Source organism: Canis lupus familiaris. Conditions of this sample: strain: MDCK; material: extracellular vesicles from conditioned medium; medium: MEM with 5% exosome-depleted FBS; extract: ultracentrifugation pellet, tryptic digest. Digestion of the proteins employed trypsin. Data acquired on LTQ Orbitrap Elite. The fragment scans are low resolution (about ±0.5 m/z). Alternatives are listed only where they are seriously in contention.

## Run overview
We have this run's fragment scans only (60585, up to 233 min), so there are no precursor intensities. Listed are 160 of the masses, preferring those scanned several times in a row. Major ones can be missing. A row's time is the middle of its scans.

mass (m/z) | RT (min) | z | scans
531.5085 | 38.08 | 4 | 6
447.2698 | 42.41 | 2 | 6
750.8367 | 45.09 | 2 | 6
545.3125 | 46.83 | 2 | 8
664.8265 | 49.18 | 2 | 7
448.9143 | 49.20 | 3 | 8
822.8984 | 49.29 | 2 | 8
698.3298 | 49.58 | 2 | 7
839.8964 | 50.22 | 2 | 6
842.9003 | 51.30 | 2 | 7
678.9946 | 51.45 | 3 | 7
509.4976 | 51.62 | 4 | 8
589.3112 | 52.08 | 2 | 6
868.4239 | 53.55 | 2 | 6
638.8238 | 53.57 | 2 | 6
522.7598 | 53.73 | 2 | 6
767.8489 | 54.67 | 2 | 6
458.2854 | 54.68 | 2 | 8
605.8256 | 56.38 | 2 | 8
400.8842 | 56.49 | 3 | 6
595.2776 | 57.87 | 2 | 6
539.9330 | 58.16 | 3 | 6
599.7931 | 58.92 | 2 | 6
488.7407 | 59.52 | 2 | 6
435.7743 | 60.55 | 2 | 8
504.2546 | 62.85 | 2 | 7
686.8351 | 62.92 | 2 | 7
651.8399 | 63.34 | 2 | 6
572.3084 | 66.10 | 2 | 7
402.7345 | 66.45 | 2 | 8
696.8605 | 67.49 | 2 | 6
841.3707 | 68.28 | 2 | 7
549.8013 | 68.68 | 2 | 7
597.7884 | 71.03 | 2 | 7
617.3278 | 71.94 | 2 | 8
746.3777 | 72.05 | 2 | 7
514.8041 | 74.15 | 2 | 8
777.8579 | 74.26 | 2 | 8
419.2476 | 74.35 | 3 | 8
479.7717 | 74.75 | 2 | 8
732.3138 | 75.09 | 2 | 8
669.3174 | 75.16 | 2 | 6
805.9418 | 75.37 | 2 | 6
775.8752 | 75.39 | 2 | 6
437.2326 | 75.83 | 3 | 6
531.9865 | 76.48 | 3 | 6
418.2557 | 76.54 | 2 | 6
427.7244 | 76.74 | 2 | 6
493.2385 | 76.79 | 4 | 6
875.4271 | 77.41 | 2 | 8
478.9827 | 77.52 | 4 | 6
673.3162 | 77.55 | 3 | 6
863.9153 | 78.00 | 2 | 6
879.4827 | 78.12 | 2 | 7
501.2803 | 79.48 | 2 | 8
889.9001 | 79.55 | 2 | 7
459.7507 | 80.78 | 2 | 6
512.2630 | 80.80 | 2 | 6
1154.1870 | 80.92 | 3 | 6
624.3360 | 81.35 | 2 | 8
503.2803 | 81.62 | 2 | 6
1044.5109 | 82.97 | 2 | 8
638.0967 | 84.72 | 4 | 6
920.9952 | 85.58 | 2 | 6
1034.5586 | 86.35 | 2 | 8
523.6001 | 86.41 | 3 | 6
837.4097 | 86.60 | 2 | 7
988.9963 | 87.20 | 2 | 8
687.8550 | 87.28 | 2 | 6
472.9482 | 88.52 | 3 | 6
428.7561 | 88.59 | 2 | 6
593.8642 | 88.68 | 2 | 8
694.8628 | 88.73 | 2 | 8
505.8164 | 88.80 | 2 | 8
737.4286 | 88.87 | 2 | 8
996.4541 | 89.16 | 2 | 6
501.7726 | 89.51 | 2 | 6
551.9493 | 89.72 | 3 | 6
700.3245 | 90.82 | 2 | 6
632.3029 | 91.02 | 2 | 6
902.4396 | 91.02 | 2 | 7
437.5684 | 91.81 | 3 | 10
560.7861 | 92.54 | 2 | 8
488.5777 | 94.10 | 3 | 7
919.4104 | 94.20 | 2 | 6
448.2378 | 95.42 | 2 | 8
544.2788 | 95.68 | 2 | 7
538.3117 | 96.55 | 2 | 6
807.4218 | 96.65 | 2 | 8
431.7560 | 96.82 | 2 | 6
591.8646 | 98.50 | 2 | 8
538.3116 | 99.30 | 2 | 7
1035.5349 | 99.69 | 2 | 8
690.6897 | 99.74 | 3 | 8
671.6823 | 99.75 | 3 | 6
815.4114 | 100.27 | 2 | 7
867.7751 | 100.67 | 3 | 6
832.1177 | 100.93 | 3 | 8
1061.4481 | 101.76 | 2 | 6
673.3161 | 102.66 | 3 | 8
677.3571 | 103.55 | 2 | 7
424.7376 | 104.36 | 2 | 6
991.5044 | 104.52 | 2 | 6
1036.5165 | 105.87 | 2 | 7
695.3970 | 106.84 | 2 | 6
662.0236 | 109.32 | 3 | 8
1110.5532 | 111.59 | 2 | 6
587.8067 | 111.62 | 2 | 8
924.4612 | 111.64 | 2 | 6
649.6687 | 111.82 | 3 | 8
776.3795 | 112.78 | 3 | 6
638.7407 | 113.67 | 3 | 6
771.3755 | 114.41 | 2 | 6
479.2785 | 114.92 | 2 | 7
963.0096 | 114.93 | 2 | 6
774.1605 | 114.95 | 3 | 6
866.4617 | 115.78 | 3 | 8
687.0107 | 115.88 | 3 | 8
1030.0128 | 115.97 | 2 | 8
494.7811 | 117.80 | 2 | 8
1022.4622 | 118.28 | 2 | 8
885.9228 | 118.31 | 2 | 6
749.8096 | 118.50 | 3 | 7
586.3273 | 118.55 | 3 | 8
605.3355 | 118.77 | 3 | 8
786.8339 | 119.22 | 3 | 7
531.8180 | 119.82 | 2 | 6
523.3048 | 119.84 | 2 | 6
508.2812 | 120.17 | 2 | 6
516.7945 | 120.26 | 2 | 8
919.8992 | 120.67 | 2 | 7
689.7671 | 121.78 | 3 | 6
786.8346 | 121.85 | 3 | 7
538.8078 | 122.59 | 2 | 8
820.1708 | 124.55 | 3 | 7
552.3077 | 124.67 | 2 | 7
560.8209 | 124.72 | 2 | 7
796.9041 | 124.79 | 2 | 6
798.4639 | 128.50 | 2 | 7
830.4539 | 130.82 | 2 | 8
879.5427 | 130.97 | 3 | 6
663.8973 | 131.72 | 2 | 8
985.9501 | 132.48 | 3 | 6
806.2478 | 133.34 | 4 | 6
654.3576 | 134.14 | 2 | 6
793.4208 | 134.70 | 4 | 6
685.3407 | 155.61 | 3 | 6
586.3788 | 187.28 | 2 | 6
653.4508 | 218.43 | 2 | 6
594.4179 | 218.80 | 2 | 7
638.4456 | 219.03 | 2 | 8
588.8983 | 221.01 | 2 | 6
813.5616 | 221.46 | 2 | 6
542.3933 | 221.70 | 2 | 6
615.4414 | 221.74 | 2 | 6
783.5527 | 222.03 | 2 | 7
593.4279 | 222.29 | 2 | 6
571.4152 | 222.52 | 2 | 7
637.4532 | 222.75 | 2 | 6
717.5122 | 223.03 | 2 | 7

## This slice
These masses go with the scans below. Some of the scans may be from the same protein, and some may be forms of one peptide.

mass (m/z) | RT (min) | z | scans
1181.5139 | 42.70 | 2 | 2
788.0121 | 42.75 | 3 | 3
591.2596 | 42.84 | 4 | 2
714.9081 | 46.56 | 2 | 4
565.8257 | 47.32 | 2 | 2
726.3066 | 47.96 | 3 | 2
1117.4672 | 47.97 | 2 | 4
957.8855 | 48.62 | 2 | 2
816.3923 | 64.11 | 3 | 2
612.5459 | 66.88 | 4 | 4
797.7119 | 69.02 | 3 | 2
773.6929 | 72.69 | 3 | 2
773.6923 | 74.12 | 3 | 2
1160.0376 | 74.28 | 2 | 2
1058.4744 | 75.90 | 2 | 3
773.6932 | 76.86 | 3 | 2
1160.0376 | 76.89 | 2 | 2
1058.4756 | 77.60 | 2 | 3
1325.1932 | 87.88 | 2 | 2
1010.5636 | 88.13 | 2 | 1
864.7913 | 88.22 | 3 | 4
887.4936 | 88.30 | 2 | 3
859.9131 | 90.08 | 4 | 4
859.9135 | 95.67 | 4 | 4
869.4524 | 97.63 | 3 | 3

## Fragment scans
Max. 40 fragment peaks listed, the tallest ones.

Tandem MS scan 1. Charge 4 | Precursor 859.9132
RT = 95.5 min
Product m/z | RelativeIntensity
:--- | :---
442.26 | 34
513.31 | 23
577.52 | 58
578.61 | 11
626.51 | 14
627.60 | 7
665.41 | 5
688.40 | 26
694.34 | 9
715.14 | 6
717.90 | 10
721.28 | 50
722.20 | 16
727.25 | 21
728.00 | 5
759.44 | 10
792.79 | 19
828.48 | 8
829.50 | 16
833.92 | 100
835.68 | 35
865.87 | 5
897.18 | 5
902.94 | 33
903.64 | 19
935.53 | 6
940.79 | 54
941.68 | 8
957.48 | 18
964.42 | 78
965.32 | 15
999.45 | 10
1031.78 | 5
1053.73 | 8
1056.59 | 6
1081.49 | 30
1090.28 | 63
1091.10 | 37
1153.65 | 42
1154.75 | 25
Proposed peptide: [Carbamidomethyl]-SGTHTLPVEQGDMQGHFSMSVPVESDIAPVAR
Reliability: very low
Other possibilities: SGTHTLPVEQGDMQGH[Carbamidomethyl]FSMSVPVESDIAPVAR (very low); SGTHTLPVEQGDM[Carbamidomethyl]QGHFSMSVPVESDIAPVAR (very low)
Source protein: Alpha-2-macroglobulin (A2M, Q7SIH1, Bos taurus), a common contaminant, if the peptide is right
Assigned peaks (best match): 442.26 [y4] | 513.31 [y5] | 577.52 [y11²⁺] | 626.51 [y6] | 627.60 [y6 M+1] | 828.48 [y8] | 940.79 [b17²⁺] | 957.48 [y9] | 999.45 [b28³⁺] | 1031.78 [b29³⁺] | 1056.59 [y10] | 1153.65 [y11] | 1154.75 [y11 M+1]

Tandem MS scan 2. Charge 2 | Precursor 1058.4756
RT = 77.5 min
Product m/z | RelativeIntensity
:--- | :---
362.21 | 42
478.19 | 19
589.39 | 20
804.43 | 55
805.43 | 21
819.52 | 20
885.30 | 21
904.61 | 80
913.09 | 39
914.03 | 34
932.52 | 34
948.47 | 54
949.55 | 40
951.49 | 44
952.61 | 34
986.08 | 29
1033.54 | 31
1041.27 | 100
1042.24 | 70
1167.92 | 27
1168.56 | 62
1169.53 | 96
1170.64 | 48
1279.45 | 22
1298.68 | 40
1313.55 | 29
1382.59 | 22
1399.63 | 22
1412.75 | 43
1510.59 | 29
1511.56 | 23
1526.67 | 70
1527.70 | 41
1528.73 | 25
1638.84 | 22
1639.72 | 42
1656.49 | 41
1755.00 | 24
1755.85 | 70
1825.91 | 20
Proposed peptide: [Carbamidomethyl]-FSGELNNEGC[Carbamidomethyl]FSQQVNTK
Reliability: moderate
Source protein: Alpha-2-macroglobulin (A2M, Q7SIH1, Bos taurus), a common contaminant, if the peptide is right
Assigned peaks: 362.21 [y3] | 478.19 [b4] | 589.39 [y5] | 804.43 [y7] | 805.43 [y7 M+1] | 819.52 [b7] | 913.09 [y16²⁺] | 948.47 [b8] | 949.55 [b8 M+1] | 951.49 [y8] | 1168.56 [y10] | 1382.59 [b12-NH3] | 1399.63 [b12] | 1510.59 [b13-NH3] | 1511.56 [b13-NH3 M+1] | 1638.84 [y14]

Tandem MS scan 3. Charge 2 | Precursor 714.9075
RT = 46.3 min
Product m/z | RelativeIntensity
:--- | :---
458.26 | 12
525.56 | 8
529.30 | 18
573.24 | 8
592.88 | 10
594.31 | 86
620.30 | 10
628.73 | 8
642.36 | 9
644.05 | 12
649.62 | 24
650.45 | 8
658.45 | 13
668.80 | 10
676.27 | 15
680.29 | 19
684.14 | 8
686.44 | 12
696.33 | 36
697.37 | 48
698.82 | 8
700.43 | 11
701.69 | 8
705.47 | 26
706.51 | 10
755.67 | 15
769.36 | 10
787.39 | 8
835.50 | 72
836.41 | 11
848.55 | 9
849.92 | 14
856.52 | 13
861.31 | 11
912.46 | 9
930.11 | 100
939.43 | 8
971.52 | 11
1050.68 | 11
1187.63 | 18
Proposed peptide: IQHH[Carbamidomethyl]TLLASPVR
Reliability: moderate
Source protein: Alpha-2-macroglobulin (A2M, Q7SIH1, Bos taurus), a common contaminant, if the peptide is right
Assigned peaks: 458.26 [y4] | 529.30 [y5] | 573.24 [b4] | 594.31 [y10²⁺] | 642.36 [y6] | 658.45 [y11²⁺] | 769.36 [b6-H2O] | 787.39 [b6] | 856.52 [y8] | 971.52 [b8] | 1050.68 [y9] | 1187.63 [y10]

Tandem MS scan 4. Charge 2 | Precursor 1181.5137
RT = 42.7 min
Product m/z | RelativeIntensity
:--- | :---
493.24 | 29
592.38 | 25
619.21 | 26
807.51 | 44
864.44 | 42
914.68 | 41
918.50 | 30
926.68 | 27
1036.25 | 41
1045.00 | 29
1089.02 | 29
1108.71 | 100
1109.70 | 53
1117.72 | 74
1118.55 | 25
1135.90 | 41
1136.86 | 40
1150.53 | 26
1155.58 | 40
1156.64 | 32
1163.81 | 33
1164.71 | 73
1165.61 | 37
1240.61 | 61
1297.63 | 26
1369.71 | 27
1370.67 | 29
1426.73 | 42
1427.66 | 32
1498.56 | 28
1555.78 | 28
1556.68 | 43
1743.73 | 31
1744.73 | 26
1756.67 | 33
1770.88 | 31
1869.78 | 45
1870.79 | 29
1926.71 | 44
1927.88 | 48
Proposed peptide: [Carbamidomethyl]-KYRNPSNC[Carbamidomethyl]YGEESNAVC[Carbamidomethyl]EK
Reliability: low
Other possibilities: K[Carbamidomethyl]YRNPSNC[Carbamidomethyl]YGEESNAVC[Carbamidomethyl]EK (very low)
Source protein: Alpha-2-macroglobulin (A2M, Q7SIH1, Bos taurus), a common contaminant, if the peptide is right
Assigned peaks (best match): 619.21 [b4] | 807.51 [y7] | 914.68 [b15²⁺] | 1089.02 [y18²⁺] | 1108.71 [b18²⁺] | 1240.61 [b9] | 1297.63 [b10] | 1426.73 [b11] | 1427.66 [b11 M+1] | 1555.78 [b12] | 1743.73 [y15] | 1744.73 [y15 M+1] | 1756.67 [b14] | 1926.71 [b16] | 1927.88 [b16 M+1]

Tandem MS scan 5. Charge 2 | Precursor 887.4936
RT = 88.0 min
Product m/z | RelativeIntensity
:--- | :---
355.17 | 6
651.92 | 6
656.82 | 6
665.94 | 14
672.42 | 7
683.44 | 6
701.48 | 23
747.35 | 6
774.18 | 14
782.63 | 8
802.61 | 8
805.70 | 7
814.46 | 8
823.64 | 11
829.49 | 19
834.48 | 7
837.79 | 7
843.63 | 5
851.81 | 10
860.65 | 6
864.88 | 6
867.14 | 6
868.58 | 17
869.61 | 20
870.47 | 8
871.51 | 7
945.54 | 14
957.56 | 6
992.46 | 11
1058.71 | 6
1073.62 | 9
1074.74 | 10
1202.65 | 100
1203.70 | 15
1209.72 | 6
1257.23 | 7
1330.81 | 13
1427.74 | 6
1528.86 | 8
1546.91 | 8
Proposed peptide: VQTDKPIYKPEQTVK
Reliability: very high
Source protein: Alpha-2-macroglobulin (A2M, Q7SIH1, Bos taurus), a common contaminant
Assigned peaks: 665.94 [y11²⁺] | 683.44 [y6-H2O] | 701.48 [y6] | 774.18 [y13²⁺] | 782.63 [b7] | 814.46 [b14²⁺] | 829.49 [y7] | 945.54 [b8] | 992.46 [y8] | 1073.62 [b9] | 1202.65 [y10] | 1203.70 [y10 M+1] | 1330.81 [y11] | 1427.74 [b12] | 1546.91 [y13]

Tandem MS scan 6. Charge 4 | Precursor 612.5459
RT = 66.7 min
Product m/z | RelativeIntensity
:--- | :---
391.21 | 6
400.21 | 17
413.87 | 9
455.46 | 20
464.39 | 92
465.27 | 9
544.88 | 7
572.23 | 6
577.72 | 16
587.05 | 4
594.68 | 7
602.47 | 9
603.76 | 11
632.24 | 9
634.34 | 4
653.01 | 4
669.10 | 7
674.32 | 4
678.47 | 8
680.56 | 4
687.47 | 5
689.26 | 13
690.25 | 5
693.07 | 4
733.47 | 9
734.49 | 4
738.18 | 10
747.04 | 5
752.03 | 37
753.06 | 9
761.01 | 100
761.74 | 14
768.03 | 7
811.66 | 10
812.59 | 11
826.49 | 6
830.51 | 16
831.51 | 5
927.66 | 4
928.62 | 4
Proposed peptide: [Carbamidomethyl]-NRDFVHFDDTSEPPTETVRK
Reliability: low
Other possibilities: NRD[Carbamidomethyl]FVHFDDTSEPPTETVRK (very low)
Source protein: Alpha-2-macroglobulin (A2M, Q7SIH1, Bos taurus), a common contaminant, if the peptide is right
Assigned peaks (best match): 413.87 [b6²⁺] | 464.39 [y8²⁺] | 544.88 [b8²⁺] | 602.47 [b9²⁺] | 632.24 [y5] | 653.01 [b10²⁺] | 680.56 [y12²⁺] | 689.26 [b5] | 690.25 [b5 M+1] | 733.47 [y6] | 734.49 [y6 M+1] | 738.18 [y13²⁺] | 752.03 [b12-H2O²⁺] | 761.01 [b12²⁺] | 811.66 [y14²⁺] | 812.59 [y7-H2O] | 826.49 [b6] | 830.51 [y7] | 831.51 [y7 M+1] | 927.66 [y8]

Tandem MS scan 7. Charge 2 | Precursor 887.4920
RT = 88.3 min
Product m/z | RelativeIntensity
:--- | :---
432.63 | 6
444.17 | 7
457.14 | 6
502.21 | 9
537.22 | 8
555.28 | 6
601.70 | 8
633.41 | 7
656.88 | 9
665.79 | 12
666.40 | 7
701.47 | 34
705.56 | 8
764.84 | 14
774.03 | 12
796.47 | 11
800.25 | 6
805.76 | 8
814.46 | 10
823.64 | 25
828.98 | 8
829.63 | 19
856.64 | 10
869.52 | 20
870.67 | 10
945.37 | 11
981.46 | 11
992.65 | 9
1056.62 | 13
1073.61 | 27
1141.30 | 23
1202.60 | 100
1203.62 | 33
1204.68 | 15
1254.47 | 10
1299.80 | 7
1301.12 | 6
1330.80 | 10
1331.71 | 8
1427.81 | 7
The same precursor as scan 5 and at about the same time. Recurring here: that scan's b14²⁺, y6, y7, y8, y10, y11, y11²⁺ and y13²⁺.
Proposed peptide: VQTDKPIYKPEQTVK
Reliability: very high
Source protein: Alpha-2-macroglobulin (A2M, Q7SIH1, Bos taurus), a common contaminant
Assigned peaks: 444.17 [b4] | 457.14 [y4-H2O] | 555.28 [b5-NH3] | 656.88 [y11-H2O²⁺] | 665.79 [y11²⁺] | 701.47 [y6] | 774.03 [y13²⁺] | 814.46 [b14²⁺] | 828.98 [y14-H2O²⁺] | 829.63 [y7] | 945.37 [b8] | 992.65 [y8] | 1056.62 [b9-NH3] | 1073.61 [b9] | 1202.60 [y10] | 1203.62 [y10 M+1] | 1299.80 [b11] | 1330.80 [y11] | 1331.71 [y11 M+1]

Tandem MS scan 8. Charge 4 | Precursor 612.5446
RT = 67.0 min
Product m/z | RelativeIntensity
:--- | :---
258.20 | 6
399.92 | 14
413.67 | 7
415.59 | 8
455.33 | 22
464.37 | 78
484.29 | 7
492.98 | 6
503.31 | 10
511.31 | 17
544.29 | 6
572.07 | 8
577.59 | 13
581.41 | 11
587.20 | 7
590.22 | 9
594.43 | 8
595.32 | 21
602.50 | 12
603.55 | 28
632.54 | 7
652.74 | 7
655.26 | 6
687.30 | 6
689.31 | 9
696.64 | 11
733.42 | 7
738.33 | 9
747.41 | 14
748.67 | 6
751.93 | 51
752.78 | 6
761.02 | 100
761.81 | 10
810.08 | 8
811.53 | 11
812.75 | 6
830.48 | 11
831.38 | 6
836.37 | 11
Proposed peptide: [Carbamidomethyl]-NRDFVHFDDTSEPPTETVRK
Reliability: moderate
Other possibilities: NRD[Carbamidomethyl]FVHFDDTSEPPTETVRK (very low)
Source protein: Alpha-2-macroglobulin (A2M, Q7SIH1, Bos taurus), a common contaminant, if the peptide is right
Assigned peaks (best match): 413.67 [b6²⁺] | 464.37 [y8²⁺] | 503.31 [y4] | 590.22 [b4] | 602.50 [b9²⁺] | 632.54 [y5] | 652.74 [b10²⁺] | 687.30 [b11-H2O²⁺] | 689.31 [b5] | 696.64 [b11²⁺] | 733.42 [y6] | 738.33 [y13²⁺] | 751.93 [b12-H2O²⁺] | 761.02 [b12²⁺] | 811.53 [y14²⁺] | 830.48 [y7] | 831.38 [y7 M+1]

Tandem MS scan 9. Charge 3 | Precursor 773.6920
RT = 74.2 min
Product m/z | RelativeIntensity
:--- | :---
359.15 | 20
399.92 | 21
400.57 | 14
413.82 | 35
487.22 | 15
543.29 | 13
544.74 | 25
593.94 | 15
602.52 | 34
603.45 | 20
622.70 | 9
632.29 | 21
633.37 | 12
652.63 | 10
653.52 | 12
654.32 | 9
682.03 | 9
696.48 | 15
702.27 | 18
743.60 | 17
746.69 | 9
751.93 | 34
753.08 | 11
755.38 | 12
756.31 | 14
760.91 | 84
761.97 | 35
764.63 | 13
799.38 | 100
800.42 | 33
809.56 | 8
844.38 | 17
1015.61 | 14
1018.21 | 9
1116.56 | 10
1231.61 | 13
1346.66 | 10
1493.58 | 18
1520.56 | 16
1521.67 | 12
Proposed peptide: NRDFVH[Carbamidomethyl]FDDTSEPPTETVR
Reliability: high
Source protein: Alpha-2-macroglobulin (A2M, Q7SIH1, Bos taurus), a common contaminant
Assigned peaks: 413.82 [b6²⁺] | 487.22 [y4-NH3 or b7²⁺] | 544.74 [b8²⁺] | 602.52 [b9²⁺] | 632.29 [b5] | 652.63 [b10²⁺] | 696.48 [b11²⁺] | 702.27 [y6] | 751.93 [b12-H2O²⁺] | 760.91 [b12²⁺] | 799.38 [y7] | 800.42 [y7 M+1] | 809.56 [b13²⁺] | 844.38 [y14²⁺] | 1116.56 [y10] | 1231.61 [y11] | 1346.66 [y12] | 1493.58 [y13] | 1520.56 [b12] | 1521.67 [b12 M+1]

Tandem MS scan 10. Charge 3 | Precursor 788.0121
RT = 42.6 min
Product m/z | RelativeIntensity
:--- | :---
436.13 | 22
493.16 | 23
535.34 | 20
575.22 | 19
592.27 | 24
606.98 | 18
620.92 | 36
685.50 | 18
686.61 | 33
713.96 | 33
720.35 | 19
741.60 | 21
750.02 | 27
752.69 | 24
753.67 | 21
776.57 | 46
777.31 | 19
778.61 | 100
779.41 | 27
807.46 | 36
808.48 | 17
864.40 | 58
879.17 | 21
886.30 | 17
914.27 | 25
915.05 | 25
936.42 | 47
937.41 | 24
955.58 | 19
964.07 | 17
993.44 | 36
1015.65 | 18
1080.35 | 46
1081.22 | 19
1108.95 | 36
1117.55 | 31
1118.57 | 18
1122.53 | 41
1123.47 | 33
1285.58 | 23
Proposed peptide: [Carbamidomethyl]-KYRNPSNC[Carbamidomethyl]YGEESNAVC[Carbamidomethyl]EK
Reliability: very low
Other possibilities: KYRNPSNC[Carbamidomethyl]YGE[Carbamidomethyl]ESNAVC[Carbamidomethyl]EK (very low); KYRNPSNC[Carbamidomethyl]YGEE[Carbamidomethyl]SNAVC[Carbamidomethyl]EK (very low); K[Carbamidomethyl]YRNPSNC[Carbamidomethyl]YGEESNAVC[Carbamidomethyl]EK (very low)
Source protein: Alpha-2-macroglobulin (A2M, Q7SIH1, Bos taurus), a common contaminant, if the peptide is right
Assigned peaks (best match): 436.13 [y3] | 535.34 [y4] | 620.92 [b9²⁺] | 713.96 [b11²⁺] | 720.35 [y6] | 778.61 [b12²⁺] | 807.46 [y7] | 808.48 [y7 M+1] | 879.17 [b14²⁺] | 914.27 [b15²⁺] | 936.42 [y8] | 937.41 [y8 M+1] | 964.07 [b16²⁺] | 1108.95 [b18²⁺] | 1122.53 [y10] | 1123.47 [y10 M+1] | 1285.58 [y11]

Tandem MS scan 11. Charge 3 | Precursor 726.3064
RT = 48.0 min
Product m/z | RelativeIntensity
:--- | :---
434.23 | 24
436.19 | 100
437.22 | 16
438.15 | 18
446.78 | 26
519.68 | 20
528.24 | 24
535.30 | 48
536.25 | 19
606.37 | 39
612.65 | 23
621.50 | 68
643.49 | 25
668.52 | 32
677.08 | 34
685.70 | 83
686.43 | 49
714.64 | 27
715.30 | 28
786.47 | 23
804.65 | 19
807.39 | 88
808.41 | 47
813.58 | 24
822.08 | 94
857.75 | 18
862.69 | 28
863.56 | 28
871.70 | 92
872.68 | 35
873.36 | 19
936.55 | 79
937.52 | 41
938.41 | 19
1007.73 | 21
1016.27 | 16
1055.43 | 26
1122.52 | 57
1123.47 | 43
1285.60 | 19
Proposed peptide: YRNPSNC[Carbamidomethyl]YGEESNAVC[Carbamidomethyl]EK
Reliability: very high
Source protein: Alpha-2-macroglobulin (A2M, Q7SIH1, Bos taurus), a common contaminant
Assigned peaks: 434.23 [b3] | 436.19 [y3] | 437.22 [y3 M+1] | 446.78 [b7²⁺] | 528.24 [b8²⁺] | 535.30 [y4] | 536.25 [y4 M+1] | 606.37 [y5] | 621.50 [b10²⁺] | 643.49 [y11²⁺] | 685.70 [b11²⁺] | 786.47 [b13²⁺] | 807.39 [y7] | 808.41 [y7 M+1] | 822.08 [b14²⁺] | 871.70 [b15²⁺] | 936.55 [y8] | 937.52 [y8 M+1] | 1007.73 [y17²⁺] | 1016.27 [b17²⁺] | 1055.43 [b8] | 1122.52 [y10] | 1123.47 [y10 M+1] | 1285.60 [y11]

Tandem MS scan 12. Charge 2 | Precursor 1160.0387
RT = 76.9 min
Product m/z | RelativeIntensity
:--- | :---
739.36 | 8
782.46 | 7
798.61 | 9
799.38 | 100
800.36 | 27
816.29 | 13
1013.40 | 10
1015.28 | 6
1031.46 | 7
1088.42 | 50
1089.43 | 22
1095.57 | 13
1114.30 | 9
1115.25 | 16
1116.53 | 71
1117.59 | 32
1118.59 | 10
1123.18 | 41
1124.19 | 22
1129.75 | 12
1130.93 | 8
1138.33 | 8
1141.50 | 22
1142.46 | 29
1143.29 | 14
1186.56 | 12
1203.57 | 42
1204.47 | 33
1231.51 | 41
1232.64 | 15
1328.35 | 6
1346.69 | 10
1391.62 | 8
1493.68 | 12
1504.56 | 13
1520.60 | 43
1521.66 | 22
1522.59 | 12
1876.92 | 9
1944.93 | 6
The same neutral mass as scan 9, in a different charge state, but 3 min later. A modification may sit on another residue here, which would move the fragments between the two sites. Recurring here: scan 9's b12, y7, y10, y11, y12 and y13.
Proposed peptide: [Carbamidomethyl]-NRDFVHFDDTSEPPTETVR
Reliability: low
Other possibilities: NRD[Carbamidomethyl]FVHFDDTSEPPTETVR (very low)
Source protein: Alpha-2-macroglobulin (A2M, Q7SIH1, Bos taurus), a common contaminant, if the peptide is right
Assigned peaks (best match): 782.46 [y7-NH3] | 799.38 [y7] | 800.36 [y7 M+1] | 816.29 [y14²⁺] | 1088.42 [b8] | 1089.43 [b8 M+1] | 1116.53 [y10] | 1117.59 [y10 M+1] | 1203.57 [b9] | 1204.47 [b9 M+1] | 1231.51 [y11] | 1232.64 [y11 M+1] | 1346.69 [y12] | 1391.62 [b11] | 1493.68 [y13] | 1520.60 [b12] | 1521.66 [b12 M+1] | 1876.92 [y16] | 1944.93 [b16]

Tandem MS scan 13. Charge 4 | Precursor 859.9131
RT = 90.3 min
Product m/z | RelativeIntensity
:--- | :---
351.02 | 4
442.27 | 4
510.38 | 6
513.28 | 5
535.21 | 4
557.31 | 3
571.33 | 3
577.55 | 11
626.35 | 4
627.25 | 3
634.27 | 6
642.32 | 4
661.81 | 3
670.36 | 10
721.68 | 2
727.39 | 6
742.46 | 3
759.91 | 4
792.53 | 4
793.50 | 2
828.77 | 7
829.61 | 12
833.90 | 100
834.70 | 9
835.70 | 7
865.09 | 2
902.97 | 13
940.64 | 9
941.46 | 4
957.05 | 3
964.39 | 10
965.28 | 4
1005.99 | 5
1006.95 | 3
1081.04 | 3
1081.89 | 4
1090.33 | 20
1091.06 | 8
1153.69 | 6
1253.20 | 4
Proposed peptide: unassigned

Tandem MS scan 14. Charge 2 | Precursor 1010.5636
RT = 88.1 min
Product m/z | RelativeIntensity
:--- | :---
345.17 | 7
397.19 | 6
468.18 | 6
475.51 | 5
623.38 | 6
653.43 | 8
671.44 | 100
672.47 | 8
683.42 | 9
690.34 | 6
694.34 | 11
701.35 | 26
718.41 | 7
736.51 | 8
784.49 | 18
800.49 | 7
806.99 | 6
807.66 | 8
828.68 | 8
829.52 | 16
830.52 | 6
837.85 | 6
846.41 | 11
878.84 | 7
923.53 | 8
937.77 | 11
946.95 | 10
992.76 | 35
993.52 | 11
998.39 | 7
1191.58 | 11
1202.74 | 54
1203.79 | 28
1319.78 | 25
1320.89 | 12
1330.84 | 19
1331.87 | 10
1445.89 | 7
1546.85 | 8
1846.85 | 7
Against scan 5, this peptide measures about 246.14 Da heavier. Shared peaks include that scan's y6, y7, y8, y10, y11 and y13. Shifted by that mass, divided by the ion's charge: scan 5's b8 to 1191.58 (b10 here), b9 to 1319.78 (b11 here), b14²⁺ to 937.77 (b16²⁺ here).
Proposed peptide: VFVQTDKPIYKPEQTVK
Reliability: very high
Source protein: Alpha-2-macroglobulin (A2M, Q7SIH1, Bos taurus), a common contaminant
Assigned peaks: 475.51 [y4] | 683.42 [y6-H2O] | 690.34 [b6] | 701.35 [y6] | 800.49 [b7-H2O] | 829.52 [y7] | 830.52 [y7 M+1] | 937.77 [b16²⁺] | 992.76 [y8] | 1191.58 [b10] | 1202.74 [y10] | 1203.79 [y10 M+1] | 1319.78 [b11] | 1320.89 [b11 M+1] | 1330.84 [y11] | 1331.87 [y11 M+1] | 1445.89 [y12] | 1546.85 [y13]

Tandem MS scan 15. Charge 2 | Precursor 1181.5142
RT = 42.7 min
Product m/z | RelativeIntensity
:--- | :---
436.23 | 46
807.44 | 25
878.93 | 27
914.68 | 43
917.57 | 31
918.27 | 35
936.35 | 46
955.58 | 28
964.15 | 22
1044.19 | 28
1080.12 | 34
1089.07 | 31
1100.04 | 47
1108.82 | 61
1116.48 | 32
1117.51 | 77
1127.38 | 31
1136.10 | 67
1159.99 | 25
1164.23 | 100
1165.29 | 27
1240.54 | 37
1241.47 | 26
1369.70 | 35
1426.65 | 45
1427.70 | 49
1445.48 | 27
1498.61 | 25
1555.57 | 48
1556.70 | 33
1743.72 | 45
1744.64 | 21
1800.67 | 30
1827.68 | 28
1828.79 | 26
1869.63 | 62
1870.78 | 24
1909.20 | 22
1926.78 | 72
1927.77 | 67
Proposed peptide: [Carbamidomethyl]-KYRNPSNC[Carbamidomethyl]YGEESNAVC[Carbamidomethyl]EK
Reliability: low
Other possibilities: K[Carbamidomethyl]YRNPSNC[Carbamidomethyl]YGEESNAVC[Carbamidomethyl]EK (very low)
Source protein: Alpha-2-macroglobulin (A2M, Q7SIH1, Bos taurus), a common contaminant, if the peptide is right
Assigned peaks (best match): 436.23 [y3] | 807.44 [y7] | 878.93 [b14²⁺] | 914.68 [b15²⁺] | 917.57 [b7] | 936.35 [y8] | 964.15 [b16²⁺] | 1044.19 [b17²⁺] | 1089.07 [y18²⁺] | 1240.54 [b9] | 1241.47 [b9 M+1] | 1426.65 [b11] | 1427.70 [b11 M+1] | 1445.48 [y12] | 1555.57 [b12] | 1556.70 [b12 M+1] | 1743.72 [y15] | 1744.64 [y15 M+1] | 1827.68 [b15] | 1828.79 [b15 M+1] | 1926.78 [b16] | 1927.77 [b16 M+1]

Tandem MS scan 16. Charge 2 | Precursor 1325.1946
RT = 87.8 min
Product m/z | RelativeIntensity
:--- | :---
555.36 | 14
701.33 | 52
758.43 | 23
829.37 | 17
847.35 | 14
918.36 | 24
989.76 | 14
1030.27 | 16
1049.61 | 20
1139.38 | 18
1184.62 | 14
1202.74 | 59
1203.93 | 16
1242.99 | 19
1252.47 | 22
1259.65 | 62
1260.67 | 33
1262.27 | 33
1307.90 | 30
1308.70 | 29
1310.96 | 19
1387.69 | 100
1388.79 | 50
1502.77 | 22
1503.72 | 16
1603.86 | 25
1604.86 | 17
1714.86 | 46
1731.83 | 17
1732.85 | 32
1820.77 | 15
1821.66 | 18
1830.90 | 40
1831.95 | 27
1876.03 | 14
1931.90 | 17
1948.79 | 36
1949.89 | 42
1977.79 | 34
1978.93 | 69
Proposed peptide: NEESLVFVQTDK[Carbamidomethyl]PIYKPEQTVK
Reliability: low
Other possibilities: NEESLVFVQTDKPIYK[Carbamidomethyl]PEQTVK (very low)
Source protein: Alpha-2-macroglobulin (A2M, Q7SIH1, Bos taurus), a common contaminant, if the peptide is right
Assigned peaks (best match): 555.36 [b5-H2O] | 701.33 [y6] | 829.37 [y7] | 918.36 [b8] | 989.76 [y16²⁺] | 1030.27 [y17-H2O²⁺] | 1139.38 [y19²⁺] | 1184.62 [y10-H2O] | 1202.74 [y10 or b20²⁺] | 1262.27 [b11] | 1387.69 [y11] | 1388.79 [y11 M+1] | 1502.77 [y12] | 1503.72 [y12 M+1] | 1603.86 [y13] | 1604.86 [y13 M+1] | 1731.83 [y14] | 1820.77 [b15] | 1821.66 [b15 M+1] | 1830.90 [y15] | 1831.95 [y15 M+1] | 1931.90 [b16-NH3] | 1948.79 [b16] | 1949.89 [b16 M+1] | 1977.79 [y16]

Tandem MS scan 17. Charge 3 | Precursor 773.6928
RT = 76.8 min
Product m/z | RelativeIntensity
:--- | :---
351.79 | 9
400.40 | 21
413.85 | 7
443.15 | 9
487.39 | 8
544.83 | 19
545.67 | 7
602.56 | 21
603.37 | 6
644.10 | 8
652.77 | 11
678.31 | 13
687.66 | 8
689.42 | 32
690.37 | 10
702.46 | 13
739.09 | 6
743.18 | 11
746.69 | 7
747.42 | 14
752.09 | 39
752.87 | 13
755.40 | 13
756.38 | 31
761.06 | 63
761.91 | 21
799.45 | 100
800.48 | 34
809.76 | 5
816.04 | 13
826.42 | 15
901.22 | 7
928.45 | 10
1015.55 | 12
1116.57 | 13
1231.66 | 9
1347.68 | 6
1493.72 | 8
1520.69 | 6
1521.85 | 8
Same precursor as scan 9, but 3 min later. A modification may sit on another residue here, which would move the fragments between the two sites. Shared peaks include that scan's b12, b12²⁺, b13²⁺, y6, y7, y10, y11 and y13.
Proposed peptide: [Carbamidomethyl]-NRDFVHFDDTSEPPTETVR
Reliability: moderate
Other possibilities: NRD[Carbamidomethyl]FVHFDDTSEPPTETVR (very low)
Source protein: Alpha-2-macroglobulin (A2M, Q7SIH1, Bos taurus), a common contaminant, if the peptide is right
Assigned peaks (best match): 351.79 [y6²⁺] | 400.40 [y7²⁺] | 413.85 [b6²⁺] | 443.15 [b3] | 487.39 [b7²⁺] | 544.83 [b8²⁺] | 602.56 [b9²⁺] | 652.77 [b10²⁺] | 689.42 [b5] | 690.37 [b5 M+1] | 702.46 [y6] | 739.09 [y13-NH3²⁺] | 747.42 [y13²⁺] | 752.09 [b12-H2O²⁺] | 761.06 [b12²⁺] | 799.45 [y7] | 800.48 [y7 M+1] | 809.76 [b13²⁺] | 816.04 [y14²⁺] | 826.42 [b6] | 928.45 [y8] | 1015.55 [y9] | 1116.57 [y10] | 1231.66 [y11] | 1493.72 [y13] | 1520.69 [b12]

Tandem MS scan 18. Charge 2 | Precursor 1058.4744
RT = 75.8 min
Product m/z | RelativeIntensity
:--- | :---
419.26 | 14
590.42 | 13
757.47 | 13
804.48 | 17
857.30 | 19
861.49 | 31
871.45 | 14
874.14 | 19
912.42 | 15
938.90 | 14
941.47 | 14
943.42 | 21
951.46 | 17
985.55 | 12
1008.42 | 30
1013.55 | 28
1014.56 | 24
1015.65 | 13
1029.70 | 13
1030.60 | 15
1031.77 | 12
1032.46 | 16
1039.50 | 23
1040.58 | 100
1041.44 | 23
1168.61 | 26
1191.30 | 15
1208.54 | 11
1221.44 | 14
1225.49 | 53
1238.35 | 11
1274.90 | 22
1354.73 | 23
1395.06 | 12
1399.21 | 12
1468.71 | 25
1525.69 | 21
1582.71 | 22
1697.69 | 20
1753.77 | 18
Proposed peptide: no peptide assigned

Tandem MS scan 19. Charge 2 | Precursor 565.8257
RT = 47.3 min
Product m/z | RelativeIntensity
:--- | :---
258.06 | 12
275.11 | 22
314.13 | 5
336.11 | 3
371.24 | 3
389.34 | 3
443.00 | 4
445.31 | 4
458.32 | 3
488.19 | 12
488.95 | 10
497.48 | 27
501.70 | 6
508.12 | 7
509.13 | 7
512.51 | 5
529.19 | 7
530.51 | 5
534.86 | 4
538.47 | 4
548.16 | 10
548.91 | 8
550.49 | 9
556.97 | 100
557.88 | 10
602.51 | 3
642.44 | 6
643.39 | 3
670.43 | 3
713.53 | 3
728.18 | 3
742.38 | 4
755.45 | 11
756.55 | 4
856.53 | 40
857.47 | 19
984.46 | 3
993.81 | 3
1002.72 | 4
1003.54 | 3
Proposed peptide: HHTLLASPVR
Reliability: very high
Source protein: Alpha-2-macroglobulin (A2M, Q7SIH1, Bos taurus), a common contaminant
Assigned peaks: 258.06 [b2-NH3] | 275.11 [b2] | 371.24 [y3] | 458.32 [y4] | 488.19 [y9-H2O²⁺] | 497.48 [y9²⁺] | 556.97 [precursor-H2O²⁺] | 642.44 [y6] | 643.39 [y6 M+1] | 742.38 [b7-H2O] | 755.45 [y7] | 756.55 [y7 M+1] | 856.53 [y8] | 857.47 [b8]

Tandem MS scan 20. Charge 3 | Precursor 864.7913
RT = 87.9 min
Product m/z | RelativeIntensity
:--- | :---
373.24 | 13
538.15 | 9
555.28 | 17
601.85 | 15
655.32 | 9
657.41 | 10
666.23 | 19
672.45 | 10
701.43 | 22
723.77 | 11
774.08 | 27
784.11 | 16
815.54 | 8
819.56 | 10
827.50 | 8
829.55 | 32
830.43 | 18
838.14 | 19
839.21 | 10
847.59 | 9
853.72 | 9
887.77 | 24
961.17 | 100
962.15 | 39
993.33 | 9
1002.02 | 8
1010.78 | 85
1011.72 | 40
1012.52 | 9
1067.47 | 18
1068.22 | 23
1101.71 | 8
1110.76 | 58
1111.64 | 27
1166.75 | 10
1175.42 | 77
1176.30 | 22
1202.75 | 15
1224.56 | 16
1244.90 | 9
Compared with scan 14, the neutral mass is about 572.24 Da heavier. Recurring here: scan 14's y6, y7 and y10.
Proposed peptide: NEESLVFVQTDKPIYKPEQTVK
Reliability: very high
Source protein: Alpha-2-macroglobulin (A2M, Q7SIH1, Bos taurus), a common contaminant
Assigned peaks: 373.24 [b3] | 555.28 [b5-H2O] | 601.85 [y10²⁺] | 655.32 [b6-NH3] | 666.23 [y11²⁺] | 672.45 [b6] | 701.43 [y6] | 723.77 [y12²⁺] | 774.08 [y13²⁺] | 784.11 [y20³⁺] | 819.56 [b7] | 829.55 [y7] | 830.43 [y7 M+1] | 838.14 [y14²⁺] | 887.77 [y15²⁺] | 961.17 [y16²⁺] | 1010.78 [y17²⁺] | 1067.47 [y18²⁺] | 1101.71 [y19-H2O²⁺] | 1110.76 [y19²⁺] | 1175.42 [y20²⁺] | 1202.75 [y10]

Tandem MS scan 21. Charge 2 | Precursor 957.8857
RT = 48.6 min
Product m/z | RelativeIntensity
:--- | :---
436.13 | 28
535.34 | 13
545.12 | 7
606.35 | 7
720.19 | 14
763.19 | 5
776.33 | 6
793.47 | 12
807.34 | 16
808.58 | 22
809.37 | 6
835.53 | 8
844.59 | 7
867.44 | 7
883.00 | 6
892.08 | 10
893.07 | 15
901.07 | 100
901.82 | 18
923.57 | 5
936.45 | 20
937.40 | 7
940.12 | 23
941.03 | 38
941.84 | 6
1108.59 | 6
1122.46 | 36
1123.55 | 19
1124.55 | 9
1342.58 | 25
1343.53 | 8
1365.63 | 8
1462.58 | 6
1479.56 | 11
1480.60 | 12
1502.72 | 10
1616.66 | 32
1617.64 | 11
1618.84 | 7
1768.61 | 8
Proposed peptide: no reliable match

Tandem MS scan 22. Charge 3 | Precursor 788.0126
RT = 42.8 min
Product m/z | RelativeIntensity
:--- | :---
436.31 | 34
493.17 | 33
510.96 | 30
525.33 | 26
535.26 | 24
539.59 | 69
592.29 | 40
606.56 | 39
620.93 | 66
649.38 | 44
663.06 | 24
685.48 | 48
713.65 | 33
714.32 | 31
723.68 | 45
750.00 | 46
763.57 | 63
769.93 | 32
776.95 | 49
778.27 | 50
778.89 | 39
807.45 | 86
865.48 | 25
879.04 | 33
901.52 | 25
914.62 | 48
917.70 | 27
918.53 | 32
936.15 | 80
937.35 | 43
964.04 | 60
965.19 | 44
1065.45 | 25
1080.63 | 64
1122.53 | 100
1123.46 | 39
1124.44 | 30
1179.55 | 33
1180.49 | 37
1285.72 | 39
Proposed peptide: [Carbamidomethyl]-KYRNPSNC[Carbamidomethyl]YGEESNAVC[Carbamidomethyl]EK
Reliability: low
Other possibilities: K[Carbamidomethyl]YRNPSNC[Carbamidomethyl]YGEESNAVC[Carbamidomethyl]EK (very low)
Source protein: Alpha-2-macroglobulin (A2M, Q7SIH1, Bos taurus), a common contaminant, if the peptide is right
Assigned peaks (best match): 436.31 [y3] | 535.26 [y4] | 539.59 [b8²⁺] | 606.56 [y5] | 620.93 [b9²⁺] | 649.38 [b10²⁺] | 723.68 [y12²⁺] | 778.27 [b12²⁺] | 807.45 [y7] | 879.04 [b14²⁺] | 914.62 [b15²⁺] | 917.70 [b7] | 964.04 [b16²⁺] | 1065.45 [y9] | 1122.53 [y10] | 1123.46 [y10 M+1] | 1285.72 [y11]

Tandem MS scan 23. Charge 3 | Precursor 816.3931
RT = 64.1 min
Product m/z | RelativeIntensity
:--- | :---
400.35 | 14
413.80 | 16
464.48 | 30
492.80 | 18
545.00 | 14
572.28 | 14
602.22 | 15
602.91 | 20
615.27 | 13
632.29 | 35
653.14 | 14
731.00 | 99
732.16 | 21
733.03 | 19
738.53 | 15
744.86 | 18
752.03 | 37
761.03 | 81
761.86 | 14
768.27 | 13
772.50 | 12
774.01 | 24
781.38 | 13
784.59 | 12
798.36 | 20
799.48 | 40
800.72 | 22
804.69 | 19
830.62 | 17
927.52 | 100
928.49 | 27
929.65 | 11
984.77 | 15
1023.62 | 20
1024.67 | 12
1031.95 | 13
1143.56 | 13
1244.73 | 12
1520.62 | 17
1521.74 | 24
Relative to scan 9, the neutral mass is about 128.10 Da heavier. Shared peaks include that scan's b6²⁺, b8²⁺, b9²⁺, b12 and b12²⁺. Shifted by that mass: scan 9's y6 to 830.62 (y7 here), y7 to 927.52 (y8 here), y10 to 1244.73 (y11 here).
Proposed peptide: [Carbamidomethyl]-NRDFVHFDDTSEPPTETVRK
Reliability: low
Other possibilities: NRD[Carbamidomethyl]FVHFDDTSEPPTETVRK (very low)
Source protein: Alpha-2-macroglobulin (A2M, Q7SIH1, Bos taurus), a common contaminant, if the peptide is right
Assigned peaks (best match): 413.80 [b6²⁺] | 464.48 [y8²⁺ or b11³⁺] | 545.00 [b8²⁺] | 572.28 [y10²⁺ or b4-H2O] | 602.22 [b9²⁺] | 615.27 [y5-NH3] | 632.29 [y5] | 653.14 [b10²⁺] | 752.03 [b12-H2O²⁺] | 761.03 [b12²⁺] | 798.36 [a6] | 830.62 [y7] | 927.52 [y8] | 928.49 [y8 M+1] | 1023.62 [b17²⁺] | 1143.56 [y10] | 1244.73 [y11] | 1520.62 [b12]

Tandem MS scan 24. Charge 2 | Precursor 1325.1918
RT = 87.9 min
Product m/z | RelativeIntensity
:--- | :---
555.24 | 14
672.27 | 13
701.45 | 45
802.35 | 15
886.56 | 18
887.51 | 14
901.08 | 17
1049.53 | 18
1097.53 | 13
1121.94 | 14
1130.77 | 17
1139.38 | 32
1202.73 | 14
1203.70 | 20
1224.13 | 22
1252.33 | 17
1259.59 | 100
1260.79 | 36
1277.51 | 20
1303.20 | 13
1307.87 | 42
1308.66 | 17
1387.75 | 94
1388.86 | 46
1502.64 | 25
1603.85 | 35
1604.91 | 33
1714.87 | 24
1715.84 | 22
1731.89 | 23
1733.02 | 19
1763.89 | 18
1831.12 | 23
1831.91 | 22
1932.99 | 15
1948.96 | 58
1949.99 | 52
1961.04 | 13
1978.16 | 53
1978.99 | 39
Relative to scan 20, the neutral mass is about 57.02 Da heavier. Recurring here: scan 20's b6 and y6. Shifted by that mass, divided by the ion's charge: scan 20's y7 to 886.56, y10 to 1259.59, y19²⁺ to 1139.38, y20²⁺ to 1203.70.
Proposed peptide: NEESLVFVQTDKPIYK[Carbamidomethyl]PEQTVK
Reliability: high
Source protein: Alpha-2-macroglobulin (A2M, Q7SIH1, Bos taurus), a common contaminant
Assigned peaks: 555.24 [b5-H2O] | 672.27 [b6] | 701.45 [y6] | 802.35 [b7-NH3] | 886.56 [y7] | 1049.53 [y8] | 1139.38 [y19²⁺] | 1202.73 [b20²⁺] | 1203.70 [y20²⁺] | 1252.33 [b21²⁺] | 1259.59 [y10] | 1260.79 [y10 M+1] | 1387.75 [y11] | 1388.86 [y11 M+1] | 1502.64 [y12] | 1603.85 [y13] | 1604.91 [y13 M+1] | 1714.87 [y14-NH3] | 1715.84 [y14-NH3 M+1] | 1731.89 [y14] | 1733.02 [y14 M+1] | 1763.89 [b15] | 1831.12 [y15] | 1948.96 [b16] | 1949.99 [b16 M+1] | 1961.04 [y16-NH3] | 1978.16 [y16] | 1978.99 [y16 M+1]

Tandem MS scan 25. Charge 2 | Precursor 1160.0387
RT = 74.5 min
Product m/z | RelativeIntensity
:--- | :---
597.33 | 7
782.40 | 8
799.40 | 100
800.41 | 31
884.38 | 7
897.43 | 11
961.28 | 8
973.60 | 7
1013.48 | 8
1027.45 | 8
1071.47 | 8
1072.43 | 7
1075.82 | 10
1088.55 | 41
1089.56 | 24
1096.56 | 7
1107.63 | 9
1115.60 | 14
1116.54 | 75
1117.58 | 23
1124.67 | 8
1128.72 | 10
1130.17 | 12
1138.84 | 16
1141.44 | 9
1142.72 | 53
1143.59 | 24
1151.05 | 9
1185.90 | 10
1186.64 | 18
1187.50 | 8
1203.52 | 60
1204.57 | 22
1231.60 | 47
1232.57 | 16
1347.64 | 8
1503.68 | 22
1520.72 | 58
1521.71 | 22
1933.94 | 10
Proposed peptide: NRDFVH[Carbamidomethyl]FDDTSEPPTETVR
Reliability: very low
Other possibilities: [Carbamidomethyl]-NRDFVHFDDTSEPPTETVR (very low)
Source protein: Alpha-2-macroglobulin (A2M, Q7SIH1, Bos taurus), a common contaminant, if the peptide is right
Assigned peaks (best match): 782.40 [y7-NH3] | 799.40 [y7] | 800.41 [y7 M+1] | 973.60 [b7] | 1071.47 [b8-NH3] | 1072.43 [b8-NH3 M+1] | 1088.55 [b8] | 1089.56 [b8 M+1] | 1116.54 [y10] | 1117.58 [y10 M+1] | 1151.05 [precursor-H2O²⁺] | 1203.52 [b9] | 1204.57 [b9 M+1] | 1231.60 [y11] | 1232.57 [y11 M+1] | 1503.68 [b12-NH3] | 1520.72 [b12] | 1521.71 [b12 M+1] | 1933.94 [y16]

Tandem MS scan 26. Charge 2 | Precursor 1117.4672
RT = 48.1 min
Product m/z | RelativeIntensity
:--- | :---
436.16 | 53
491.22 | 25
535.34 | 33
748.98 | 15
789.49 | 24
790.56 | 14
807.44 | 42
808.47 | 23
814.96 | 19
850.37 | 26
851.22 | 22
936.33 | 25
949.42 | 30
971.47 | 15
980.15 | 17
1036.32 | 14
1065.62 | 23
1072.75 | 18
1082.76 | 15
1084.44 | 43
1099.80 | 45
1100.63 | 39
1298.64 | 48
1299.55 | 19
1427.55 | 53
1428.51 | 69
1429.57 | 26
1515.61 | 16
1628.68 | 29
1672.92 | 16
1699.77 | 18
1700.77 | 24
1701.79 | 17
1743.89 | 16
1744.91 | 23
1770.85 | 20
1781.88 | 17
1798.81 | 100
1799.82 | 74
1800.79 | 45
Against scan 11, the neutral mass is about 57.02 Da heavier. Shared peaks include scan 11's y3, y4, y7 and y8. Moved by the same mass, divided by the ion's charge: that scan's b3 to 491.22, b14²⁺ to 850.37.
Proposed peptide: [Carbamidomethyl]-YRNPSNC[Carbamidomethyl]YGEESNAVC[Carbamidomethyl]EK
Reliability: moderate
Source protein: Alpha-2-macroglobulin (A2M, Q7SIH1, Bos taurus), a common contaminant, if the peptide is right
Assigned peaks: 436.16 [y3] | 491.22 [b3] | 535.34 [y4] | 789.49 [b6] | 790.56 [b6 M+1] | 807.44 [y7] | 808.47 [y7 M+1] | 814.96 [b13²⁺ or y14-H2O²⁺] | 850.37 [b14²⁺] | 936.33 [y8] | 949.42 [b7] | 980.15 [b16²⁺] | 1065.62 [y9] | 1084.44 [a8] | 1298.64 [b10] | 1299.55 [b10 M+1] | 1427.55 [b11] | 1628.68 [b13] | 1699.77 [b14] | 1743.89 [y15] | 1770.85 [a15] | 1781.88 [b15-NH3] | 1798.81 [b15] | 1799.82 [b15 M+1]

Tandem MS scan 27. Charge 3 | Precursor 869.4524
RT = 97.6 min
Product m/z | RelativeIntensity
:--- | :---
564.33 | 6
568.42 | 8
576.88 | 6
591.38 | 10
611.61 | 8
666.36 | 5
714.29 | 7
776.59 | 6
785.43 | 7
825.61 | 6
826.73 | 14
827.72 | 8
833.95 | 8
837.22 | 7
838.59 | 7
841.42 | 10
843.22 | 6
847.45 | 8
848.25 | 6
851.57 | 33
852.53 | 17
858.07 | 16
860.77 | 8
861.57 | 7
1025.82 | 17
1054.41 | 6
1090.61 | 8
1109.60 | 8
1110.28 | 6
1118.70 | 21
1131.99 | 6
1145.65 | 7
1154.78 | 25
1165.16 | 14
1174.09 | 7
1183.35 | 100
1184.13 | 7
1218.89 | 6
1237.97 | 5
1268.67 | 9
Proposed peptide: IQEEGTEVELTGK[Carbamidomethyl]GATEITTTITK
Reliability: very low
Other possibilities: IQEEGTEVELTGKGATE[Carbamidomethyl]ITTTITK (very low); [Carbamidomethyl]-IQEEGTEVELTGKGATEITTTITK (very low); IQEE[Carbamidomethyl]GTEVELTGKGATEITTTITK (very low)
Source protein: Alpha-2-macroglobulin (A2M, Q7SIH1, Bos taurus), a common contaminant, if the peptide is right
Assigned peaks (best match): 568.42 [y11²⁺ or y16-H2O³⁺] | 1025.82 [y19²⁺] | 1054.41 [y20²⁺] | 1109.60 [y21-H2O²⁺] | 1118.70 [y21²⁺] | 1183.35 [y22²⁺] | 1268.67 [b12-H2O]

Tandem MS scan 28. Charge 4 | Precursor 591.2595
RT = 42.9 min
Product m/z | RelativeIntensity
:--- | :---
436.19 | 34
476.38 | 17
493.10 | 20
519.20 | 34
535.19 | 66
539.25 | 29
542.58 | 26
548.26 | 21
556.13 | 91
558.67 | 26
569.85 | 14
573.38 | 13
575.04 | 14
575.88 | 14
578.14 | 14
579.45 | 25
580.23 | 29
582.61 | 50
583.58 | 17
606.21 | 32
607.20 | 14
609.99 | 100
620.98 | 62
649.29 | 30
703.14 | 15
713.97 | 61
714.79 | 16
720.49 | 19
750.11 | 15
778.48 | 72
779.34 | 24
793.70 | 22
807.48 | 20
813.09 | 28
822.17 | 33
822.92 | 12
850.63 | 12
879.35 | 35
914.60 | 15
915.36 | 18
Proposed peptide: [Carbamidomethyl]-KYRNPSNC[Carbamidomethyl]YGEESNAVC[Carbamidomethyl]EK
Reliability: low
Other possibilities: K[Carbamidomethyl]YRNPSNC[Carbamidomethyl]YGEESNAVC[Carbamidomethyl]EK (very low)
Source protein: Alpha-2-macroglobulin (A2M, Q7SIH1, Bos taurus), a common contaminant, if the peptide is right
Assigned peaks (best match): 436.19 [y3] | 535.19 [y4] | 539.25 [b8²⁺] | 606.21 [y5] | 607.20 [y5 M+1] | 609.99 [b15³⁺] | 620.98 [b9²⁺] | 649.29 [b10²⁺] | 713.97 [b11²⁺] | 720.49 [y6] | 778.48 [b12²⁺] | 807.48 [y7] | 813.09 [b13-H2O²⁺] | 822.17 [b13²⁺] | 879.35 [b14²⁺] | 914.60 [b15²⁺]

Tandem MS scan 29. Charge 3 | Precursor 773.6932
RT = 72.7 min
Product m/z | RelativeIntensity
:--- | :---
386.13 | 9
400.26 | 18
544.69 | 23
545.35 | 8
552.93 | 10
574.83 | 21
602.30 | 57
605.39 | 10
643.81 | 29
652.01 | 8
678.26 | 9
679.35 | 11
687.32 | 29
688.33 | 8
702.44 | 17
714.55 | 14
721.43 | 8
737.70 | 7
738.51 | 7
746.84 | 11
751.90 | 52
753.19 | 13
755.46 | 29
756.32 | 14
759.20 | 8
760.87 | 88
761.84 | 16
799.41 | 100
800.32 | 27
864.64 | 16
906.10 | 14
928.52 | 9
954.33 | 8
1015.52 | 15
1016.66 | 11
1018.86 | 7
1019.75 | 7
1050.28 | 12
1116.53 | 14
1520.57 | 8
Proposed peptide: NRDFVH[Carbamidomethyl]FDDTSEPPTETVR
Reliability: very low
Other possibilities: [Carbamidomethyl]-NRDFVHFDDTSEPPTETVR (very low); NRDFVHFD[Carbamidomethyl]DTSEPPTETVR (very low)
Source protein: Alpha-2-macroglobulin (A2M, Q7SIH1, Bos taurus), a common contaminant, if the peptide is right
Assigned peaks (best match): 386.13 [b3] | 400.26 [y7²⁺] | 544.69 [b8²⁺] | 602.30 [b9²⁺] | 605.39 [y5] | 643.81 [b10-H2O²⁺] | 687.32 [b11-H2O²⁺] | 702.44 [y6] | 751.90 [b12-H2O²⁺] | 760.87 [b12²⁺] | 799.41 [y7] | 800.32 [y7 M+1] | 928.52 [y8] | 1015.52 [y9] | 1016.66 [y9 M+1] | 1116.53 [y10] | 1520.57 [b12]

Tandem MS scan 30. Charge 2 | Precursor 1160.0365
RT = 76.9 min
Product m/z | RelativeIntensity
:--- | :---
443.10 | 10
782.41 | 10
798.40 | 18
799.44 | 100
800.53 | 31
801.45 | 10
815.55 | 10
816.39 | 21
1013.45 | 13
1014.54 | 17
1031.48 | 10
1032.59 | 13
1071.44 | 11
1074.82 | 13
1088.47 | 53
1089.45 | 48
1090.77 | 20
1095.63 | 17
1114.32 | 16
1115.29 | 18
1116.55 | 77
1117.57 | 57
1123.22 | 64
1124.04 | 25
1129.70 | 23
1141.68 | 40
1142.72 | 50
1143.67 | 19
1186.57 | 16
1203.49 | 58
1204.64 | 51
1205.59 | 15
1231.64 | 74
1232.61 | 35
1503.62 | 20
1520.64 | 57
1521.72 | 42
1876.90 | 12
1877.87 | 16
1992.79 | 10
Proposed peptide: [Carbamidomethyl]-NRDFVHFDDTSEPPTETVR
Reliability: very low
Other possibilities: NRD[Carbamidomethyl]FVHFDDTSEPPTETVR (very low)
Source protein: Alpha-2-macroglobulin (A2M, Q7SIH1, Bos taurus), a common contaminant, if the peptide is right
Assigned peaks (best match): 443.10 [b3] | 782.41 [y7-NH3] | 798.40 [a6] | 799.44 [y7] | 800.53 [y7 M+1] | 1014.54 [b17-H2O²⁺] | 1071.44 [b8-NH3] | 1074.82 [y18²⁺] | 1088.47 [b8] | 1116.55 [y10] | 1117.57 [y10 M+1] | 1186.57 [b9-NH3] | 1203.49 [b9] | 1204.64 [b9 M+1] | 1231.64 [y11] | 1232.61 [y11 M+1] | 1503.62 [b12-NH3] | 1520.64 [b12] | 1521.72 [b12 M+1] | 1876.90 [y16] | 1877.87 [y16 M+1]

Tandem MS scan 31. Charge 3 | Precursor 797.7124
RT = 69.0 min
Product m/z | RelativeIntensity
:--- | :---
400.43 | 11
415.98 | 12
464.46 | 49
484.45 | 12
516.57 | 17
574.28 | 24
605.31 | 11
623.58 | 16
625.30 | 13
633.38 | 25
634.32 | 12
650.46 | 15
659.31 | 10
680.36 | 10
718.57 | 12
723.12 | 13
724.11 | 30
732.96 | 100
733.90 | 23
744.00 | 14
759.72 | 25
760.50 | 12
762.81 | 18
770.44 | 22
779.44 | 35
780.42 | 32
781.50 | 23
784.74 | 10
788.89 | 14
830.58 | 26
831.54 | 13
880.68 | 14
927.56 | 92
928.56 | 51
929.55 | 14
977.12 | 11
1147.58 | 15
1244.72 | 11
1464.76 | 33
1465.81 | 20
Proposed peptide: N[Deamidated]RDFVHFDDTSEPPTETVRK
Reliability: high
Source protein: Alpha-2-macroglobulin (A2M, Q7SIH1, Bos taurus), a common contaminant
Assigned peaks: 415.98 [y7²⁺ or y11³⁺] | 464.46 [y8²⁺] | 574.28 [b9²⁺] | 633.38 [b5] | 634.32 [b5 M+1] | 659.31 [b11-H2O²⁺] | 680.36 [y12²⁺] | 724.11 [b12-H2O²⁺] | 732.96 [b12²⁺] | 759.72 [y19³⁺] | 770.44 [b6] | 830.58 [y7] | 831.54 [y7 M+1] | 880.68 [b15²⁺] | 927.56 [y8] | 928.56 [y8 M+1] | 1147.58 [b9] | 1244.72 [y11] | 1464.76 [b12] | 1465.81 [b12 M+1]

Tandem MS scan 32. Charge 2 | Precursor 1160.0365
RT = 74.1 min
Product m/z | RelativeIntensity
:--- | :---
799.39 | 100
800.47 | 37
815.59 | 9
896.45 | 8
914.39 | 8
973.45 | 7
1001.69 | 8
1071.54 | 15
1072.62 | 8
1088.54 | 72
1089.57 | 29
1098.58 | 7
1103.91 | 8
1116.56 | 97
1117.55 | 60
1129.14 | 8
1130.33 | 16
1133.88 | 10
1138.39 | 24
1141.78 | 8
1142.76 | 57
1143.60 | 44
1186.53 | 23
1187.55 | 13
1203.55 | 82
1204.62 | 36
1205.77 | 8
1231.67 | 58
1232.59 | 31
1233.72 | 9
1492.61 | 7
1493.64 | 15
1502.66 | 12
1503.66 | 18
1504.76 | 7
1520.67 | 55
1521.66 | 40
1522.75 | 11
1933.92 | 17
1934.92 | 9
Proposed peptide: NRDFVH[Carbamidomethyl]FDDTSEPPTETVR
Reliability: very low
Source protein: Alpha-2-macroglobulin (A2M, Q7SIH1, Bos taurus), a common contaminant, if the peptide is right
Assigned peaks: 799.39 [y7] | 800.47 [y7 M+1] | 973.45 [b7] | 1071.54 [b8-NH3] | 1072.62 [b8-NH3 M+1] | 1088.54 [b8] | 1089.57 [b8 M+1] | 1098.58 [y10-H2O] | 1116.56 [y10] | 1117.55 [y10 M+1] | 1186.53 [b9-NH3] | 1187.55 [b9-NH3 M+1] | 1203.55 [b9] | 1204.62 [b9 M+1] | 1231.67 [y11] | 1232.59 [y11 M+1] | 1492.61 [a12] | 1493.64 [y13] | 1502.66 [b12-H2O] | 1503.66 [b12-NH3] | 1504.76 [b12-NH3 M+1] | 1520.67 [b12] | 1521.66 [b12 M+1] | 1933.92 [y16] | 1934.92 [y16 M+1]

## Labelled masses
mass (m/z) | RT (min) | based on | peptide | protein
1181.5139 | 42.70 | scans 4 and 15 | [Carbamidomethyl]-KYRNPSNC[Carbamidomethyl]YGEESNAVC[Carbamidomethyl]EK (only a guess) | A2M of Bos taurus, a contaminant, if the peptide is right
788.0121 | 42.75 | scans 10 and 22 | [Carbamidomethyl]-KYRNPSNC[Carbamidomethyl]YGEESNAVC[Carbamidomethyl]EK (only a guess) | A2M of Bos taurus, a contaminant, if the peptide is right
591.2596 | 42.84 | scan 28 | [Carbamidomethyl]-KYRNPSNC[Carbamidomethyl]YGEESNAVC[Carbamidomethyl]EK (only a guess) | A2M of Bos taurus, a contaminant, if the peptide is right
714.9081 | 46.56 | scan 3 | IQHH[Carbamidomethyl]TLLASPVR (uncertain) | A2M of Bos taurus, a contaminant, if the peptide is right
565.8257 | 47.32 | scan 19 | HHTLLASPVR | A2M of Bos taurus, a contaminant
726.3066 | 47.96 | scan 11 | YRNPSNC[Carbamidomethyl]YGEESNAVC[Carbamidomethyl]EK | A2M of Bos taurus, a contaminant
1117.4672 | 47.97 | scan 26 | [Carbamidomethyl]-YRNPSNC[Carbamidomethyl]YGEESNAVC[Carbamidomethyl]EK (uncertain) | A2M of Bos taurus, a contaminant, if the peptide is right
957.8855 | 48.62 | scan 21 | unlabelled | -
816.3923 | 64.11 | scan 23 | [Carbamidomethyl]-NRDFVHFDDTSEPPTETVRK (uncertain) | A2M of Bos taurus, a contaminant, if the peptide is right
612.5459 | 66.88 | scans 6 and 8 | [Carbamidomethyl]-NRDFVHFDDTSEPPTETVRK (uncertain) | A2M of Bos taurus, a contaminant, if the peptide is right
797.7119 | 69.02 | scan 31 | N[Deamidated]RDFVHFDDTSEPPTETVRK | A2M of Bos taurus, a contaminant
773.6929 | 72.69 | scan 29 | NRDFVH[Carbamidomethyl]FDDTSEPPTETVR (only a guess) | A2M of Bos taurus, a contaminant, if the peptide is right
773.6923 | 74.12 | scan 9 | NRDFVH[Carbamidomethyl]FDDTSEPPTETVR | A2M of Bos taurus, a contaminant
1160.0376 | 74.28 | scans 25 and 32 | NRDFVH[Carbamidomethyl]FDDTSEPPTETVR (only a guess) | A2M of Bos taurus, a contaminant, if the peptide is right
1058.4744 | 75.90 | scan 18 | unlabelled | -
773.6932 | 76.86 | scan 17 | [Carbamidomethyl]-NRDFVHFDDTSEPPTETVR (uncertain) | A2M of Bos taurus, a contaminant, if the peptide is right
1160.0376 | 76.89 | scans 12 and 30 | [Carbamidomethyl]-NRDFVHFDDTSEPPTETVR (uncertain) | A2M of Bos taurus, a contaminant, if the peptide is right
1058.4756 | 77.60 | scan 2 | [Carbamidomethyl]-FSGELNNEGC[Carbamidomethyl]FSQQVNTK (uncertain) | A2M of Bos taurus, a contaminant, if the peptide is right
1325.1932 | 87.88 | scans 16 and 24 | NEESLVFVQTDKPIYK[Carbamidomethyl]PEQTVK | A2M of Bos taurus, a contaminant
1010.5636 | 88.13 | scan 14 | VFVQTDKPIYKPEQTVK | A2M of Bos taurus, a contaminant
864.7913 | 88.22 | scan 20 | NEESLVFVQTDKPIYKPEQTVK | A2M of Bos taurus, a contaminant
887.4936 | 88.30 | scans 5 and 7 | VQTDKPIYKPEQTVK | A2M of Bos taurus, a contaminant
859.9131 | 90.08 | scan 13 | unlabelled | -
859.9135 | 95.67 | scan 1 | [Carbamidomethyl]-SGTHTLPVEQGDMQGHFSMSVPVESDIAPVAR (only a guess) | A2M of Bos taurus, a contaminant, if the peptide is right
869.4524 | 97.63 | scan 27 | IQEEGTEVELTGK[Carbamidomethyl]GATEITTTITK (only a guess) | A2M of Bos taurus, a contaminant, if the peptide is right

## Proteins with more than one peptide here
- Scans 5, 7, 9, 11, 14, 19, 20, 24 and 31: 7 peptides of Alpha-2-macroglobulin (A2M, Q7SIH1, Bos taurus), a common contaminant. These scans cover residues 124-145, 272-289, 701-710 and 716-735 of its 1510 residues. Scans 1, 2, 3, 4, 6, 8, 10, 12, 15, 16, 17, 22, 23, 25, 26, 27, 28, 29, 30 and 32 may belong here too.